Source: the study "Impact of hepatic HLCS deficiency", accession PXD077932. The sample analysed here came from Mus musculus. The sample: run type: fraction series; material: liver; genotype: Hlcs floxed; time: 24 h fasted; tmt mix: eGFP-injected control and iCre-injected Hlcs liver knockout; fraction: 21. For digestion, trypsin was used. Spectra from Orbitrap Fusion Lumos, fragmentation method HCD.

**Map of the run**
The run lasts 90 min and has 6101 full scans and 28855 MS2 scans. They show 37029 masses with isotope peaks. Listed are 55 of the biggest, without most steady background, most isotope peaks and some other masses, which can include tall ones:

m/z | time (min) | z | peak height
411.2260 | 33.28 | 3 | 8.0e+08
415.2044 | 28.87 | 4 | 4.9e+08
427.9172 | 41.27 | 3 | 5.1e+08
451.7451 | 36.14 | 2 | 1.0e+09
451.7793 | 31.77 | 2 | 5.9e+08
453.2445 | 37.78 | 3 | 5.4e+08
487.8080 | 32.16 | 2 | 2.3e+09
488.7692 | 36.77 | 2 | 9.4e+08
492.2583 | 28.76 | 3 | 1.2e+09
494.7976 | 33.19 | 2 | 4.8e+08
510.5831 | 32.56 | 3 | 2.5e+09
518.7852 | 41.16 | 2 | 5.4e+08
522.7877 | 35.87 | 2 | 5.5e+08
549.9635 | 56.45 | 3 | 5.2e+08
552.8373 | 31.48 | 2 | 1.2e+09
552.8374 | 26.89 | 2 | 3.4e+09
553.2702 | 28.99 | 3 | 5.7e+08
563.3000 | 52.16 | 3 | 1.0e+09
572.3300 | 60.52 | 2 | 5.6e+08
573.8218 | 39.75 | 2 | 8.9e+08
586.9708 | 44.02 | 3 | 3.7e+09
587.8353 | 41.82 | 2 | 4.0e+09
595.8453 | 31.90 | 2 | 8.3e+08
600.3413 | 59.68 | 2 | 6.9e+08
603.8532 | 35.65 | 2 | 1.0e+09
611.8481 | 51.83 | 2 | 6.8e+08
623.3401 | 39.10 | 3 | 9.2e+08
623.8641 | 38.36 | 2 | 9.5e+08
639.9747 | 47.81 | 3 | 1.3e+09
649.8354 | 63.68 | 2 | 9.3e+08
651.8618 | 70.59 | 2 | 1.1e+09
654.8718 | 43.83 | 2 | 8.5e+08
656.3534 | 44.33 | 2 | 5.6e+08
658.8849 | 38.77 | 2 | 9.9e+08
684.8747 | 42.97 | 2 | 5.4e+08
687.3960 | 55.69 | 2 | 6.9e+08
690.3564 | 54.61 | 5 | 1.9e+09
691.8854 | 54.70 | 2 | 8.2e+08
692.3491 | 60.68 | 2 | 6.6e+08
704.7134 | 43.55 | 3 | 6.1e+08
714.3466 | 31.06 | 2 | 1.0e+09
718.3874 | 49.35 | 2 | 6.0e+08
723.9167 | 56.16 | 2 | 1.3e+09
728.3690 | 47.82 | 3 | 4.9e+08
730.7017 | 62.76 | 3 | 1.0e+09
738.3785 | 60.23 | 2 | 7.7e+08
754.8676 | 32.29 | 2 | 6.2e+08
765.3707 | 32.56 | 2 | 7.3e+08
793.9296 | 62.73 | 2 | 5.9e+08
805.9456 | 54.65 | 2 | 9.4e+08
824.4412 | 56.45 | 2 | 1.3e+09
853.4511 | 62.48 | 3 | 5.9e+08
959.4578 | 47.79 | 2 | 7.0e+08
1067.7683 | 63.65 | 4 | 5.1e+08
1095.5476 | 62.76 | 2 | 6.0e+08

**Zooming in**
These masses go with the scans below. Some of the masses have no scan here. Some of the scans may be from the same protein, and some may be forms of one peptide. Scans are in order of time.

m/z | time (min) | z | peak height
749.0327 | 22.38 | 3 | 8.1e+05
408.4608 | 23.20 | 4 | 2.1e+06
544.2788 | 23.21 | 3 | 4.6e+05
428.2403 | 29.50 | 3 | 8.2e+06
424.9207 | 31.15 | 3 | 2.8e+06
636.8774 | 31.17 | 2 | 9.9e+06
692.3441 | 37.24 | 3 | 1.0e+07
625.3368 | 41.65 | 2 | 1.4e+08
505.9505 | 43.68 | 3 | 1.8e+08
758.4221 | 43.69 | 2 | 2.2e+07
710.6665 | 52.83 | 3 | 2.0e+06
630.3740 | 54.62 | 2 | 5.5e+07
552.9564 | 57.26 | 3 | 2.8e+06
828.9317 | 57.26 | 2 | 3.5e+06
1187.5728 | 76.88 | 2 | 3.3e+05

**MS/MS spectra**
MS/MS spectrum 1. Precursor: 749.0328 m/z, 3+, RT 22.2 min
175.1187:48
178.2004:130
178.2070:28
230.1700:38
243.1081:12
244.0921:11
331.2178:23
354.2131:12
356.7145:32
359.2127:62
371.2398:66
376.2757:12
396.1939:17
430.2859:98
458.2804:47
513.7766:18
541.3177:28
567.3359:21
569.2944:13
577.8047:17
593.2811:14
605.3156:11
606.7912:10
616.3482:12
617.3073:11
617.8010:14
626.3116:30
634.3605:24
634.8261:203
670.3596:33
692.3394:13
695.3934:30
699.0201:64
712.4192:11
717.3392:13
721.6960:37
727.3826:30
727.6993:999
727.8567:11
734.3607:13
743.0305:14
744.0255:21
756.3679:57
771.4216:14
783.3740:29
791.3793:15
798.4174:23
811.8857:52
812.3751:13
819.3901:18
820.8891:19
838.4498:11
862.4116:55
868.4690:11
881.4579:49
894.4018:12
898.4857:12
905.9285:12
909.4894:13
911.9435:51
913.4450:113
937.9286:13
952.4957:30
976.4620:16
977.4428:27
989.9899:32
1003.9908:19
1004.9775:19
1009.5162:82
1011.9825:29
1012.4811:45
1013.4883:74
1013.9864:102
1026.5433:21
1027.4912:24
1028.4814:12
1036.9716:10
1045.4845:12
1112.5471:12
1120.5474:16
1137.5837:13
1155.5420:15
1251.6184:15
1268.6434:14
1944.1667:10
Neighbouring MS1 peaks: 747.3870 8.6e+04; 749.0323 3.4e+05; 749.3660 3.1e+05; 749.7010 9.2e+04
Possible sequences:
- (tmt)-EVM(ox)EGADNQGAGEQGRPVR, 99%
Protein: Y-box-binding protein 1 (Ybx1, P62960)
What each peak is:
175.1187: y1
371.2398: y3
712.4192: y6
356.7145: y6^2+
898.4857: y8
1026.5433: y10
513.7766: y10^2+
577.8047: y11^2+
1268.6434: y12
634.8261: y12^2+
692.3394: y13^2+
727.8567: y14^2+
756.3679: y15^2+
820.8891: y16^2+
894.4018: y17^2+
359.2127: b1
458.2804: b2
605.3156: b3
734.3607: b4
791.3793: b5
862.4116: b6
977.4428: b7
937.9286: b16^2+
354.2131: y3-NH3
567.3359: y5-NH3
695.3934: y6-NH3
881.4579: y8-NH3
952.4957: y9-NH3
1009.5162: y10-NH3
1137.5837: y11-NH3
569.2944: y11-NH3^2+
1251.6184: y12-NH3
626.3116: y12-NH3^2+
811.8857: y16-H2O^2+
812.3751: y16-NH3^2+
541.3177: b3-CH4SO
670.3596: b4-CH4SO
727.3826: b5-CH4SO
798.4174: b6-CH4SO
913.4450: b7-CH4SO
1027.4912: b8-CH4SO
1155.5420: b9-CH4SO
331.2178: a1
430.2859: a2
727.6993: parent-CH4SO^3+
743.0305: parent-H2O^3+
244.0921: internal-GAD
230.1700: tag ion

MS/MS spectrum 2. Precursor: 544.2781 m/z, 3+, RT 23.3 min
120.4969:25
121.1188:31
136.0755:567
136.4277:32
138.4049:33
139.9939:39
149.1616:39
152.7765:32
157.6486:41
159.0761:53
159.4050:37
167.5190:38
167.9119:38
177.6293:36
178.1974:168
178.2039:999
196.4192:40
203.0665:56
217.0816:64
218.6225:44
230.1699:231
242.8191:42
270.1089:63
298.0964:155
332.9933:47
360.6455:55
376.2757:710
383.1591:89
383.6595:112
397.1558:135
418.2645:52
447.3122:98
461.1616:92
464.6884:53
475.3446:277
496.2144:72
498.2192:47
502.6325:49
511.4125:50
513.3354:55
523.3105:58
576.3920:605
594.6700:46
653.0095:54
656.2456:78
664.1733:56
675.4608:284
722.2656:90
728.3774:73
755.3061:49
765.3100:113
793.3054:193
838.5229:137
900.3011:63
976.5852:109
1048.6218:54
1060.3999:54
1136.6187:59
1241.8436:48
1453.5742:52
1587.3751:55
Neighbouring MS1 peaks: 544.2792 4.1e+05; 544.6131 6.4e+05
Possible sequences:
- ASEAHC(cam)HYVTVK(tmt), 99%
Protein: Peroxisomal acyl-coenzyme A oxidase 1 (Acox1, Q9R0H0)
What each peak is:
376.2757: y1
475.3446: y2
576.3920: y3
675.4608: y4
838.5229: y5
159.0761: b2
496.2144: b5
656.2456: b6
793.3054: b7
397.1558: b7^2+
270.1089: b3-H2O
765.3100: a7
217.0816: internal-SE
298.0964: internal-HC(cam)
461.1616: internal-C(cam)HY
136.0755: imm(Y)
230.1699: tag ion

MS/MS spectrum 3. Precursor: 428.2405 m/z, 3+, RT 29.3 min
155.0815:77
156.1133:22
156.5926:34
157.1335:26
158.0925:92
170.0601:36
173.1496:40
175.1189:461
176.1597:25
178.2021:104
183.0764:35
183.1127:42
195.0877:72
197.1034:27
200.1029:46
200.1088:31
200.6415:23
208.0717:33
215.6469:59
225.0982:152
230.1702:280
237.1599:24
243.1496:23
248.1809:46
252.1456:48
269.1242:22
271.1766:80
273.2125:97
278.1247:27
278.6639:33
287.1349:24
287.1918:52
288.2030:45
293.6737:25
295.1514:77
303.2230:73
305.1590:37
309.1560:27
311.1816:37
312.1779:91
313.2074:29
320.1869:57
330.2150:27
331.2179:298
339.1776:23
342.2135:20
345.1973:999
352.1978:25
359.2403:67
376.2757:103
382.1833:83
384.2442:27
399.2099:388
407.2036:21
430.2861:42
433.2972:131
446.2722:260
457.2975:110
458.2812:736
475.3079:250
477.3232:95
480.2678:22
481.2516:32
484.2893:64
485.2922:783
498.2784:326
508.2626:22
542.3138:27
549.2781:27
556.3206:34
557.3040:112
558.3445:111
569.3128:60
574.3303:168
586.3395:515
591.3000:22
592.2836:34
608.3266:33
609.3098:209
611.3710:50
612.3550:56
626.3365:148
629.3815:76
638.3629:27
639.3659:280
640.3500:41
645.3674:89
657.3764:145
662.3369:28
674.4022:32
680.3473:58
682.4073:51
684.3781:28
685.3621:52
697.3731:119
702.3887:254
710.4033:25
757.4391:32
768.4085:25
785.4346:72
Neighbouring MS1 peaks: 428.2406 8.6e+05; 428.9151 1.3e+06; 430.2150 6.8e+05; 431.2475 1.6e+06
Possible sequences:
- (tmt)-N(deam)LQAQVSHR, 99%
Protein: Peroxisomal acyl-coenzyme A oxidase 1 (Acox1, Q9R0H0)
What each peak is:
175.1189: y1
312.1779: y2
156.5926: y2^2+
399.2099: y3
200.1088: y3^2+
498.2784: y4
626.3365: y5
697.3731: y6
345.1973: b1
458.2812: b2
586.3395: b3
657.3764: b4
785.4346: b5
158.0925: y1-NH3
295.1514: y2-NH3
382.1833: y3-NH3
480.2678: y4-H2O
481.2516: y4-NH3
608.3266: y5-H2O
609.3098: y5-NH3
305.1590: y5-NH3^2+
680.3473: y6-NH3
569.3128: b3-NH3
639.3659: b4-H2O
640.3500: b4-NH3
768.4085: b5-NH3
430.2861: a2
558.3445: a3
629.3815: a4
757.4391: a5
197.1034: internal-SH-CO
200.1029: internal-QA
225.0982: internal-SH
230.1702: tag ion

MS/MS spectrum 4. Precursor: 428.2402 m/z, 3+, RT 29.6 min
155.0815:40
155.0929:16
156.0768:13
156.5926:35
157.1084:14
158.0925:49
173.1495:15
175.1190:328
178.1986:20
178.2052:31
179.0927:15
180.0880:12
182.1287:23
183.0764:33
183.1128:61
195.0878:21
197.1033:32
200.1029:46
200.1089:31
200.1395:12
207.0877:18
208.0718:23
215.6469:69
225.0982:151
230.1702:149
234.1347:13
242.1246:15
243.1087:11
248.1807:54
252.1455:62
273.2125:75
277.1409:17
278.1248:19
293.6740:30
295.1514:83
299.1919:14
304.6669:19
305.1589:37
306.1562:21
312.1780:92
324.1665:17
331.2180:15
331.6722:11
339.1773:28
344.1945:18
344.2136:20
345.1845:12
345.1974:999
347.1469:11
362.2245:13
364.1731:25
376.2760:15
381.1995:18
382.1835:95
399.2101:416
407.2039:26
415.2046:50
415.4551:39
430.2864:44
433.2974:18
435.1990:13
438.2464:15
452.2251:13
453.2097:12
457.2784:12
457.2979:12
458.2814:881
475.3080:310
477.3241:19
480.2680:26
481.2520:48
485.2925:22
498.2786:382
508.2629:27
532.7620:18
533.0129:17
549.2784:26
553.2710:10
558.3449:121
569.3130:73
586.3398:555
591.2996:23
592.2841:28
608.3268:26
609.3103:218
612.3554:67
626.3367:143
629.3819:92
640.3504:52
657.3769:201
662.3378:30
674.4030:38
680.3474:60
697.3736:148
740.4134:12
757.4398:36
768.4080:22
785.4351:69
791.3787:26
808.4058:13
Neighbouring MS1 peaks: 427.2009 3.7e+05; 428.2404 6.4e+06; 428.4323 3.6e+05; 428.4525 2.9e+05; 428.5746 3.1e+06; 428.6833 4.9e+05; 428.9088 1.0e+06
The same precursor as scan 3 and at about the same time. Shared peaks include scan 3's y1, y2, y2^2+, y3, y3^2+, y4, y5 and y6.
Possible sequences:
- (tmt)-N(deam)LQAQVSHR, 99%
Protein: Peroxisomal acyl-coenzyme A oxidase 1 (Acox1, Q9R0H0)
What each peak is:
175.1190: y1
312.1780: y2
156.5926: y2^2+
399.2101: y3
200.1089: y3^2+
498.2786: y4
626.3367: y5
697.3736: y6
345.1974: b1
458.2814: b2
586.3398: b3
657.3769: b4
785.4351: b5
157.1084: y1-H2O
158.0925: y1-NH3
295.1514: y2-NH3
381.1995: y3-H2O
382.1835: y3-NH3
480.2680: y4-H2O
481.2520: y4-NH3
608.3268: y5-H2O
609.3103: y5-NH3
304.6669: y5-H2O^2+
305.1589: y5-NH3^2+
680.3474: y6-NH3
808.4058: y7-NH3
569.3130: b3-NH3
640.3504: b4-NH3
768.4080: b5-NH3
430.2864: a2
558.3449: a3
629.3819: a4
757.4398: a5
197.1033: internal-SH-CO
200.1029: internal-QA
207.0877: internal-SH-H2O
225.0982: internal-SH
306.1562: internal-VSH-H2O
324.1665: internal-VSH
452.2251: internal-QVSH
230.1702: tag ion

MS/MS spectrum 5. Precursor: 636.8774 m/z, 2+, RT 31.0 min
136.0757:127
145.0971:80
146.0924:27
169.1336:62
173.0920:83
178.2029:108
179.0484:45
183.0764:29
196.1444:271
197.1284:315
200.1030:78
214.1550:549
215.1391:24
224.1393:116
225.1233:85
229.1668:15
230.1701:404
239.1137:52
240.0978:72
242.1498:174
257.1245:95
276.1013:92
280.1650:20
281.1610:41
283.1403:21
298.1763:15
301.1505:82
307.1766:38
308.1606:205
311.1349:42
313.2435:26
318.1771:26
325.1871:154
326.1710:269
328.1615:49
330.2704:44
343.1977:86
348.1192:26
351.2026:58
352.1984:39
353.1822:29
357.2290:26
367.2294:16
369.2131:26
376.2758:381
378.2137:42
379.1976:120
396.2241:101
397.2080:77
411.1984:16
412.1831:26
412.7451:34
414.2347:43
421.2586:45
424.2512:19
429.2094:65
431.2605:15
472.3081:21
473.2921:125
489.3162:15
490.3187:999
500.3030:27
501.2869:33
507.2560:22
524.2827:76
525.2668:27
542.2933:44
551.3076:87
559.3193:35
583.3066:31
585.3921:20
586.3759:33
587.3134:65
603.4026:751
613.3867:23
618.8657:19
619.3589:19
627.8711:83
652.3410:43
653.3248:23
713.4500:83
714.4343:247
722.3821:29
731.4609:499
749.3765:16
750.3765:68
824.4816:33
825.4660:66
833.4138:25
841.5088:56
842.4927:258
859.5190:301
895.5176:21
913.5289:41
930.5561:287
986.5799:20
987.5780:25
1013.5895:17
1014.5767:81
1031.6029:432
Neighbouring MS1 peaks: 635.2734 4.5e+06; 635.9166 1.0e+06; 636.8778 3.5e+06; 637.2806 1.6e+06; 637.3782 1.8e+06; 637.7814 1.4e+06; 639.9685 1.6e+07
Possible sequences:
- QITAQQINK(tmt), 99%
Protein: Regulator of nonsense transcripts 1 (Upf1, Q9EPU0)
What each peak is:
376.2758: y1
490.3187: y2
603.4026: y3
731.4609: y4
859.5190: y5
930.5561: y6
1031.6029: y7
242.1498: b2
343.1977: b3
414.2347: b4
542.2933: b5
472.3081: y2-H2O
473.2921: y2-NH3
585.3921: y3-H2O
586.3759: y3-NH3
713.4500: y4-H2O
714.4343: y4-NH3
842.4927: y5-NH3
913.5289: y6-NH3
1013.5895: y7-H2O
1014.5767: y7-NH3
224.1393: b2-H2O
225.1233: b2-NH3
325.1871: b3-H2O
326.1710: b3-NH3
396.2241: b4-H2O
397.2080: b4-NH3
524.2827: b5-H2O
525.2668: b5-NH3
652.3410: b6-H2O
653.3248: b6-NH3
214.1550: a2
627.8711: parent-H2O^2+
145.0971: internal-TA-CO
173.0920: internal-TA
197.1284: internal-IT-H2O
200.1030: internal-AQ
215.1391: internal-IT
257.1245: internal-QQ
283.1403: internal-TAQ-H2O
301.1505: internal-TAQ
328.1615: internal-AQQ
429.2094: internal-TAQQ
230.1701: tag ion

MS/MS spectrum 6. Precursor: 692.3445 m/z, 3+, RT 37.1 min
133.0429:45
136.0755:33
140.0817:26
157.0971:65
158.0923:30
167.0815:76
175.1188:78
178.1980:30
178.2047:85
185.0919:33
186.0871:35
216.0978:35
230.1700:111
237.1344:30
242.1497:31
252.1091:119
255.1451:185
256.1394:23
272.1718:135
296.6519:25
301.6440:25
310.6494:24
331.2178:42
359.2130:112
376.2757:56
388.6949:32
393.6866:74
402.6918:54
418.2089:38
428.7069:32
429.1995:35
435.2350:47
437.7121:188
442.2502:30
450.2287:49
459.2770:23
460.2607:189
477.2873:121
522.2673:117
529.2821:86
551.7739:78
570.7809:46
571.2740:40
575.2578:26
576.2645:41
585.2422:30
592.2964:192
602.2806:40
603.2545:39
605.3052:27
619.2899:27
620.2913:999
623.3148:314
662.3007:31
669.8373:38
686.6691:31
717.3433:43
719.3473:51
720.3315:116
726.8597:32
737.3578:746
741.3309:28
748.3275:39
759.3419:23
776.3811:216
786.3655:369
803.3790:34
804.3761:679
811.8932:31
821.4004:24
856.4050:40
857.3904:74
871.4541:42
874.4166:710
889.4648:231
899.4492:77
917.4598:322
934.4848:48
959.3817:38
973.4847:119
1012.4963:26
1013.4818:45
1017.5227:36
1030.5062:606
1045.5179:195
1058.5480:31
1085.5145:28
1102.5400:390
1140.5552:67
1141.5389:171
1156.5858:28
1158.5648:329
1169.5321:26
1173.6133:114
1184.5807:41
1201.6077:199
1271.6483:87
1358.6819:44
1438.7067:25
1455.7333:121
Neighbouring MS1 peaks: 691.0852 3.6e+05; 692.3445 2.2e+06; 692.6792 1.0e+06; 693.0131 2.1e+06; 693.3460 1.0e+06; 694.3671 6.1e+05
Possible sequences:
- (tmt)-ETC(cam)PSLQGVHNTSYPR, 99%
Protein: NAD-capped RNA hydrolase NUDT12 (Nudt12, Q9DCN1)
What each peak is:
175.1188: y1
272.1718: y2
435.2350: y3
522.2673: y4
623.3148: y5
737.3578: y6
874.4166: y7
437.7121: y7^2+
973.4847: y8
1030.5062: y9
1158.5648: y10
1271.6483: y11
1358.6819: y12
1455.7333: y13
359.2130: b1
460.2607: b2
620.2913: b3
717.3433: b4
804.3761: b5
917.4598: b6
1045.5179: b7
1102.5400: b8
1201.6077: b9
669.8373: b10^2+
726.8597: b11^2+
158.0923: y1-NH3
255.1451: y2-NH3
418.2089: y3-NH3
605.3052: y5-H2O
719.3473: y6-H2O
720.3315: y6-NH3
856.4050: y7-H2O
857.3904: y7-NH3
428.7069: y7-H2O^2+
429.1995: y7-NH3^2+
1012.4963: y9-H2O
1013.4818: y9-NH3
1140.5552: y10-H2O
1141.5389: y10-NH3
570.7809: y10-H2O^2+
571.2740: y10-NH3^2+
1438.7067: y13-NH3
442.2502: b2-H2O
602.2806: b3-H2O
786.3655: b5-H2O
899.4492: b6-H2O
1085.5145: b8-NH3
1184.5807: b9-NH3
811.8932: b13-H2O^2+
331.2178: a1
592.2964: a3
776.3811: a5
889.4648: a6
1017.5227: a7
1173.6133: a9
686.6691: parent-NH3^3+
157.0971: internal-GV
167.0815: internal-PS-H2O
185.0919: internal-PS
186.0871: internal-QG
216.0978: internal-NT
237.1344: internal-VH
242.1497: internal-LQ
252.1091: internal-HN
133.0429: imm(C(cam))
136.0755: imm(Y)
230.1700: tag ion

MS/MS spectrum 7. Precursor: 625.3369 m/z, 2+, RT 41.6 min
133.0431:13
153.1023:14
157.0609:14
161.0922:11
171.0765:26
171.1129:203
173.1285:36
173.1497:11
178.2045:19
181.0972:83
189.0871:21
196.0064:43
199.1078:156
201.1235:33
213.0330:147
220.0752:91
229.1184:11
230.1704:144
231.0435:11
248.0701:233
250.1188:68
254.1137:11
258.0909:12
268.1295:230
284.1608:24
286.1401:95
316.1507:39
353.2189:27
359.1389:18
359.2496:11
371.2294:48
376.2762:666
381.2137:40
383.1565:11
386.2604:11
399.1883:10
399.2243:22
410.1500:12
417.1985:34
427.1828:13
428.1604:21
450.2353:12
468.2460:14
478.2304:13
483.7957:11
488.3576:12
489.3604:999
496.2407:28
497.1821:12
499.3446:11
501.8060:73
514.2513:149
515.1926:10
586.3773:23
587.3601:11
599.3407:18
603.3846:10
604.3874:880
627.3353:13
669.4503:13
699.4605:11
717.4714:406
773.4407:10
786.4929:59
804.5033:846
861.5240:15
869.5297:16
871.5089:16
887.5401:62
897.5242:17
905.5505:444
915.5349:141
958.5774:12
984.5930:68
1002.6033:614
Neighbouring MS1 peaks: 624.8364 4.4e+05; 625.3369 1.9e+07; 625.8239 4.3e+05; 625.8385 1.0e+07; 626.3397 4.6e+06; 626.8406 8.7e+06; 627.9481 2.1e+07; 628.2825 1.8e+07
Possible sequences:
- SC(cam)PTSLDIK(tmt), 99%
Protein: Dihydropyrimidine dehydrogenase [NADP(+)] (Dpyd, Q8CHR6)
What each peak is:
376.2762: y1
489.3604: y2
604.3874: y3
717.4714: y4
804.5033: y5
905.5505: y6
1002.6033: y7
501.8060: y7^2+
248.0701: b2
359.2496: y1-NH3
586.3773: y3-H2O
587.3601: y3-NH3
699.4605: y4-H2O
786.4929: y5-H2O
887.5401: y6-H2O
984.5930: y7-H2O
428.1604: b4-H2O
515.1926: b5-H2O
220.0752: a2
161.0922: internal-TS-CO
171.0765: internal-TS-H2O
171.1129: internal-PT-CO
173.1285: internal-SL-CO
181.0972: internal-PT-H2O
189.0871: internal-TS
199.1078: internal-PT
201.1235: internal-SL
229.1184: internal-LD
258.0909: internal-C(cam)P
268.1295: internal-PTS-H2O
286.1401: internal-PTS
316.1507: internal-SLD
359.1389: internal-C(cam)PT
399.2243: internal-PTSL
417.1985: internal-TSLD
514.2513: internal-PTSLD
627.3353: internal-PTSLDI
133.0431: imm(C(cam))
230.1704: tag ion

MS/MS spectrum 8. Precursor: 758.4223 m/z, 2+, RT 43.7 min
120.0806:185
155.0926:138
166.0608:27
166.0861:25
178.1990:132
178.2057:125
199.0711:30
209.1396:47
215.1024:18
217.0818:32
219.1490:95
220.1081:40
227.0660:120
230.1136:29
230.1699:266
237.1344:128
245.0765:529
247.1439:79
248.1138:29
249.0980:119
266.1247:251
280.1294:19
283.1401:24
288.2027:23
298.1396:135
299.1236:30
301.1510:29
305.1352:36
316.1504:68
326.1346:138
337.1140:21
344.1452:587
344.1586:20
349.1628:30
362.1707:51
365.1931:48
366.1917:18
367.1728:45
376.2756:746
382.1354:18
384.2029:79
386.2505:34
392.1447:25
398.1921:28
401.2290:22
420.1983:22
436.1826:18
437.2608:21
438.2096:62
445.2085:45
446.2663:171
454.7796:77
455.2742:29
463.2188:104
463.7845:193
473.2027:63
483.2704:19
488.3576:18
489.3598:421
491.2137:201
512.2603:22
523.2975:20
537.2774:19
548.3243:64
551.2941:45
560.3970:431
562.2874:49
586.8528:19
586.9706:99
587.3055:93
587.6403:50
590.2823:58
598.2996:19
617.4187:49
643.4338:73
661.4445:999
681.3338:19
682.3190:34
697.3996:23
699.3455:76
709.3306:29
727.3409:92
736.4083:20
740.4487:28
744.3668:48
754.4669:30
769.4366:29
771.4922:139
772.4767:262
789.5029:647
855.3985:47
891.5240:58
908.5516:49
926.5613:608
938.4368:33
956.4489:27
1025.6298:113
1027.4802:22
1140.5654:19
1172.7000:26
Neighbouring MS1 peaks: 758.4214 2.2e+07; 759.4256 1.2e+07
Possible sequences:
- EDVFVHQTAIK(tmt), 99%
Protein: Y-box-binding protein 1 (Ybx1, P62960) (or a close relative)
What each peak is:
376.2756: y1
489.3598: y2
560.3970: y3
661.4445: y4
789.5029: y5
926.5613: y6
463.7845: y6^2+
1025.6298: y7
1172.7000: y8
586.8528: y8^2+
245.0765: b2
344.1452: b3
491.2137: b4
590.2823: b5
727.3409: b6
855.3985: b7
956.4489: b8
1027.4802: b9
1140.5654: b10
643.4338: y4-H2O
771.4922: y5-H2O
772.4767: y5-NH3
386.2505: y5-H2O^2+
908.5516: y6-H2O
454.7796: y6-H2O^2+
455.2742: y6-NH3^2+
227.0660: b2-H2O
326.1346: b3-H2O
473.2027: b4-H2O
709.3306: b6-H2O
938.4368: b8-H2O
217.0818: a2
316.1504: a3
463.2188: a4
562.2874: a5
699.3455: a6
209.1396: internal-VH-CO
215.1024: internal-DV
219.1490: internal-VF-CO
230.1136: internal-QT
237.1344: internal-VH
247.1439: internal-VF
266.1247: internal-HQ
283.1401: internal-QTA-H2O
301.1510: internal-QTA
349.1628: internal-HQT-H2O
362.1707: internal-DVF
365.1931: internal-VHQ
367.1728: internal-HQT
384.2029: internal-FVH
438.2096: internal-HQTA
483.2704: internal-VFVH
512.2603: internal-FVHQ
120.0806: imm(F)
230.1699: tag ion

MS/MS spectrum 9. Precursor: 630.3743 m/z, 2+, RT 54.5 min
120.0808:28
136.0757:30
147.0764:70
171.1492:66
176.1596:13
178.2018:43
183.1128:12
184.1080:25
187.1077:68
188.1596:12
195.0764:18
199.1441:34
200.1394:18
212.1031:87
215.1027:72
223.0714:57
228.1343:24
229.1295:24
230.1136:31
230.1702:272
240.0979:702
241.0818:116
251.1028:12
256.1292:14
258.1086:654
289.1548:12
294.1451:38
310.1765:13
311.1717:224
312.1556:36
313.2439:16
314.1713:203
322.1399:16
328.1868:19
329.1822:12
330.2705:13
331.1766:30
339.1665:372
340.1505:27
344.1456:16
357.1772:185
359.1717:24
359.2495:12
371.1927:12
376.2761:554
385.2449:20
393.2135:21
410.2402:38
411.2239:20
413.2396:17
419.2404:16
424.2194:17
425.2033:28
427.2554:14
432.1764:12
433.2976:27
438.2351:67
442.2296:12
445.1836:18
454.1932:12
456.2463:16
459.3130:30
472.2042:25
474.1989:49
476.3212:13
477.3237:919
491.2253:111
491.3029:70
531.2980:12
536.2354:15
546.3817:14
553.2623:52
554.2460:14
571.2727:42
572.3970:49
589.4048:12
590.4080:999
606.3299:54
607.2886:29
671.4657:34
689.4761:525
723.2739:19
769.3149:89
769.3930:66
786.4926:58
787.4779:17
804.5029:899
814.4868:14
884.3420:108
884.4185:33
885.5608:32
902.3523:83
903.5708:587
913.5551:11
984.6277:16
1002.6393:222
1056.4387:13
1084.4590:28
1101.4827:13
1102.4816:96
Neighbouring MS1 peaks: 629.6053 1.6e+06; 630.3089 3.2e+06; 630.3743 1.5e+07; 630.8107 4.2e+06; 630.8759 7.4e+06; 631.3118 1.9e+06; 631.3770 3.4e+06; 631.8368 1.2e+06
Possible sequences:
- EQVVDVLTK(tmt), 99%
Protein: NAD-capped RNA hydrolase NUDT12 (Nudt12, Q9DCN1)
What each peak is:
376.2761: y1
477.3237: y2
590.4080: y3
689.4761: y4
804.5029: y5
903.5708: y6
1002.6393: y7
258.1086: b2
357.1772: b3
456.2463: b4
571.2727: b5
359.2495: y1-NH3
459.3130: y2-H2O
572.3970: y3-H2O
671.4657: y4-H2O
786.4926: y5-H2O
787.4779: y5-NH3
885.5608: y6-H2O
984.6277: y7-H2O
240.0979: b2-H2O
241.0818: b2-NH3
339.1665: b3-H2O
340.1505: b3-NH3
438.2351: b4-H2O
553.2623: b5-H2O
554.2460: b5-NH3
230.1136: a2
329.1822: a3
171.1492: internal-VV-CO
187.1077: internal-VD-CO
199.1441: internal-VV
200.1394: internal-QV-CO
215.1027: internal-VD
228.1343: internal-QV
314.1713: internal-VVD
328.1868: internal-DVL
413.2396: internal-VVDV
427.2554: internal-VDVL
442.2296: internal-QVVD
230.1702: tag ion

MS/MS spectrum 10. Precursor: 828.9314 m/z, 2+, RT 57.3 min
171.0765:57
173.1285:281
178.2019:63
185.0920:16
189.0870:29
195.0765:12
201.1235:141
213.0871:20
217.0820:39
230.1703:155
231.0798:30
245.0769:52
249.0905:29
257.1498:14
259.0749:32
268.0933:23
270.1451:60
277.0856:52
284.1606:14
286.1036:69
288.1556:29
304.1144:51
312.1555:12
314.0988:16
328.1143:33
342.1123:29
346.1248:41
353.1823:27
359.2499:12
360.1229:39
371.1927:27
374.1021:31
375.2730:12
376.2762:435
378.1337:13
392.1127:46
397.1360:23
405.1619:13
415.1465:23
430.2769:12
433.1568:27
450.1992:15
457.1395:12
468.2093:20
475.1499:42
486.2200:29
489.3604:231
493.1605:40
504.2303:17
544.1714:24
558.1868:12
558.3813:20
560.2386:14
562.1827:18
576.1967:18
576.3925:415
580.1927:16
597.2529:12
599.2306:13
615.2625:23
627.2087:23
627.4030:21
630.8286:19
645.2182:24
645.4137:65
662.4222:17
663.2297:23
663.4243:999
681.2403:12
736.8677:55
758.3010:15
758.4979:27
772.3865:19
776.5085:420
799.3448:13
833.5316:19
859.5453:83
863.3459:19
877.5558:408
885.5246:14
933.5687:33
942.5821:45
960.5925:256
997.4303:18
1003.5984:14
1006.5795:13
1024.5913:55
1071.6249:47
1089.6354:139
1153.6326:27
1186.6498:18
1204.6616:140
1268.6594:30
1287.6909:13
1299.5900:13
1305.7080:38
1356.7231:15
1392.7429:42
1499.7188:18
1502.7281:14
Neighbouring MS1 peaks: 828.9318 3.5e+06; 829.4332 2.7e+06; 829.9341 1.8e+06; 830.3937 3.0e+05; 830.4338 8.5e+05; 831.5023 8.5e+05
Possible sequences:
- SLSTDEM(ox)TLSSLK(tmt), 99%
Protein: Dihydropyrimidine dehydrogenase [NADP(+)] (Dpyd, Q8CHR6)
What each peak is:
376.2762: y1
489.3604: y2
576.3925: y3
663.4243: y4
776.5085: y5
877.5558: y6
1024.5913: y7
1153.6326: y8
1268.6594: y9
201.1235: b2
288.1556: b3
504.2303: b5
359.2499: y1-NH3
558.3813: y3-H2O
645.4137: y4-H2O
758.4979: y5-H2O
859.5453: y6-H2O
430.2769: y6-H2O^2+
960.5925: y7-CH4SO
1006.5795: y7-H2O
1089.6354: y8-CH4SO
1204.6616: y9-CH4SO
1305.7080: y10-CH4SO
1392.7429: y11-CH4SO
270.1451: b3-H2O
371.1927: b4-H2O
486.2200: b5-H2O
615.2625: b6-H2O
863.3459: b8-H2O
173.1285: a2
171.0765: internal-ST-H2O
189.0870: internal-ST
217.0820: internal-TD
231.0798: internal-M(ox)T-H2O
245.0769: internal-DE
249.0905: internal-M(ox)T
259.0749: internal-EM(ox)-H2O
277.0856: internal-EM(ox)
286.1036: internal-STD-H2O
304.1144: internal-STD
328.1143: internal-TDE-H2O
346.1248: internal-TDE
360.1229: internal-EM(ox)T-H2O
374.1021: internal-DEM(ox)-H2O
378.1337: internal-EM(ox)T
392.1127: internal-DEM(ox)
433.1568: internal-STDE
493.1605: internal-TDEM(ox)
230.1703: tag ion

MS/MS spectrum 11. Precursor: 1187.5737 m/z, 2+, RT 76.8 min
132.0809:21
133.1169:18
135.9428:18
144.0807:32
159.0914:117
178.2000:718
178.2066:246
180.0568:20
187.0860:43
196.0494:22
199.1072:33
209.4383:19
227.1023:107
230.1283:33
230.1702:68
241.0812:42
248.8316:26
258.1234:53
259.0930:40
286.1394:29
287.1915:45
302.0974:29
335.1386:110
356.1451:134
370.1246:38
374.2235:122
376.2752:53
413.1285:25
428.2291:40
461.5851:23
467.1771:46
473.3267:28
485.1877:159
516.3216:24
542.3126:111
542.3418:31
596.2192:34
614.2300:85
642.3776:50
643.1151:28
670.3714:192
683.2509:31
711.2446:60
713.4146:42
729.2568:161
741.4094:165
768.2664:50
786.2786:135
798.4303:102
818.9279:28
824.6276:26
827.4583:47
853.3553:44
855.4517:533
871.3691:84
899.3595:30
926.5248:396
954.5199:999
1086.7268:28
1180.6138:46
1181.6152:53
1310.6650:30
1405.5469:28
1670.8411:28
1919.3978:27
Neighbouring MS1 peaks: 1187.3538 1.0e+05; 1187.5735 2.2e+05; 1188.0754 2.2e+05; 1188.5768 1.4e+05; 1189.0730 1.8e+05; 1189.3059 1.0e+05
Possible sequences:
- (tmt)-GSPAQAGGVPEEEEDGLVAWF, 90%
Protein: NAD-capped RNA hydrolase NUDT12 (Nudt12, Q9DCN1)
What each peak is:
287.1915: b1
374.2235: b2
542.3126: b4
670.3714: b5
741.4094: b6
798.4303: b7
855.4517: b8
954.5199: b9
1180.6138: b11
642.3776: a5
713.4146: a6
827.4583: a8
926.5248: a9
286.1394: internal-DGL
302.0974: internal-EDG
356.1451: internal-PEE
485.1877: internal-PEEE
614.2300: internal-PEEEE
729.2568: internal-PEEEED
159.0914: imm(W)
230.1702: tag ion
1181.6152: b11 isotope

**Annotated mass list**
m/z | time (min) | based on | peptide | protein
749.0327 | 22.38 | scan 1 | (tmt)-EVM(ox)EGADNQGAGEQGRPVR | Ybx1
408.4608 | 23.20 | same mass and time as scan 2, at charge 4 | ASEAHC(cam)HYVTVK(tmt) | Acox1
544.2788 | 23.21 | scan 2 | ASEAHC(cam)HYVTVK(tmt) | Acox1
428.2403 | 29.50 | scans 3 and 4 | (tmt)-N(deam)LQAQVSHR | Acox1
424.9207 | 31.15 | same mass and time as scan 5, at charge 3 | QITAQQINK(tmt) | Upf1
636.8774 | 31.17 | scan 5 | QITAQQINK(tmt) | Upf1
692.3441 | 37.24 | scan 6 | (tmt)-ETC(cam)PSLQGVHNTSYPR | Nudt12
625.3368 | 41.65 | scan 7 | SC(cam)PTSLDIK(tmt) | Dpyd
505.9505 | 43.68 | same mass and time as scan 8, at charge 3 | EDVFVHQTAIK(tmt) | Ybx1 (or a close relative)
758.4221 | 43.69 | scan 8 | EDVFVHQTAIK(tmt) | Ybx1 (or a close relative)
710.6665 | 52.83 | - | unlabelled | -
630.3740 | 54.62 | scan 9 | EQVVDVLTK(tmt) | Nudt12
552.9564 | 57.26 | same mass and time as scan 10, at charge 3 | SLSTDEM(ox)TLSSLK(tmt) | Dpyd
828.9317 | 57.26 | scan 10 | SLSTDEM(ox)TLSSLK(tmt) | Dpyd
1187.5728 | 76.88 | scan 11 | (tmt)-GSPAQAGGVPEEEEDGLVAWF | Nudt12

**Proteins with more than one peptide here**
- Scans 1 and 8: 2 peptides of Y-box-binding protein 1 (Ybx1, P62960). These scans cover residues 80-90 and 214-232 of its 322 residues. 1 of the peptides could also come from a close relative.
- Scans 2, 3 and 4: 2 peptides of Peroxisomal acyl-coenzyme A oxidase 1 (Acox1, Q9R0H0). These scans cover residues 501-509 and 526-537 of its 661 residues.
- Scans 6, 9 and 11: 3 peptides of NAD-capped RNA hydrolase NUDT12 (Nudt12, Q9DCN1). These scans cover residues 208-228, 305-320 and 425-433 of its 462 residues.
- Scans 7 and 10: 2 peptides of Dihydropyrimidine dehydrogenase [NADP(+)] (Dpyd, Q8CHR6). These scans cover residues 90-98 and 260-272 of its 1025 residues.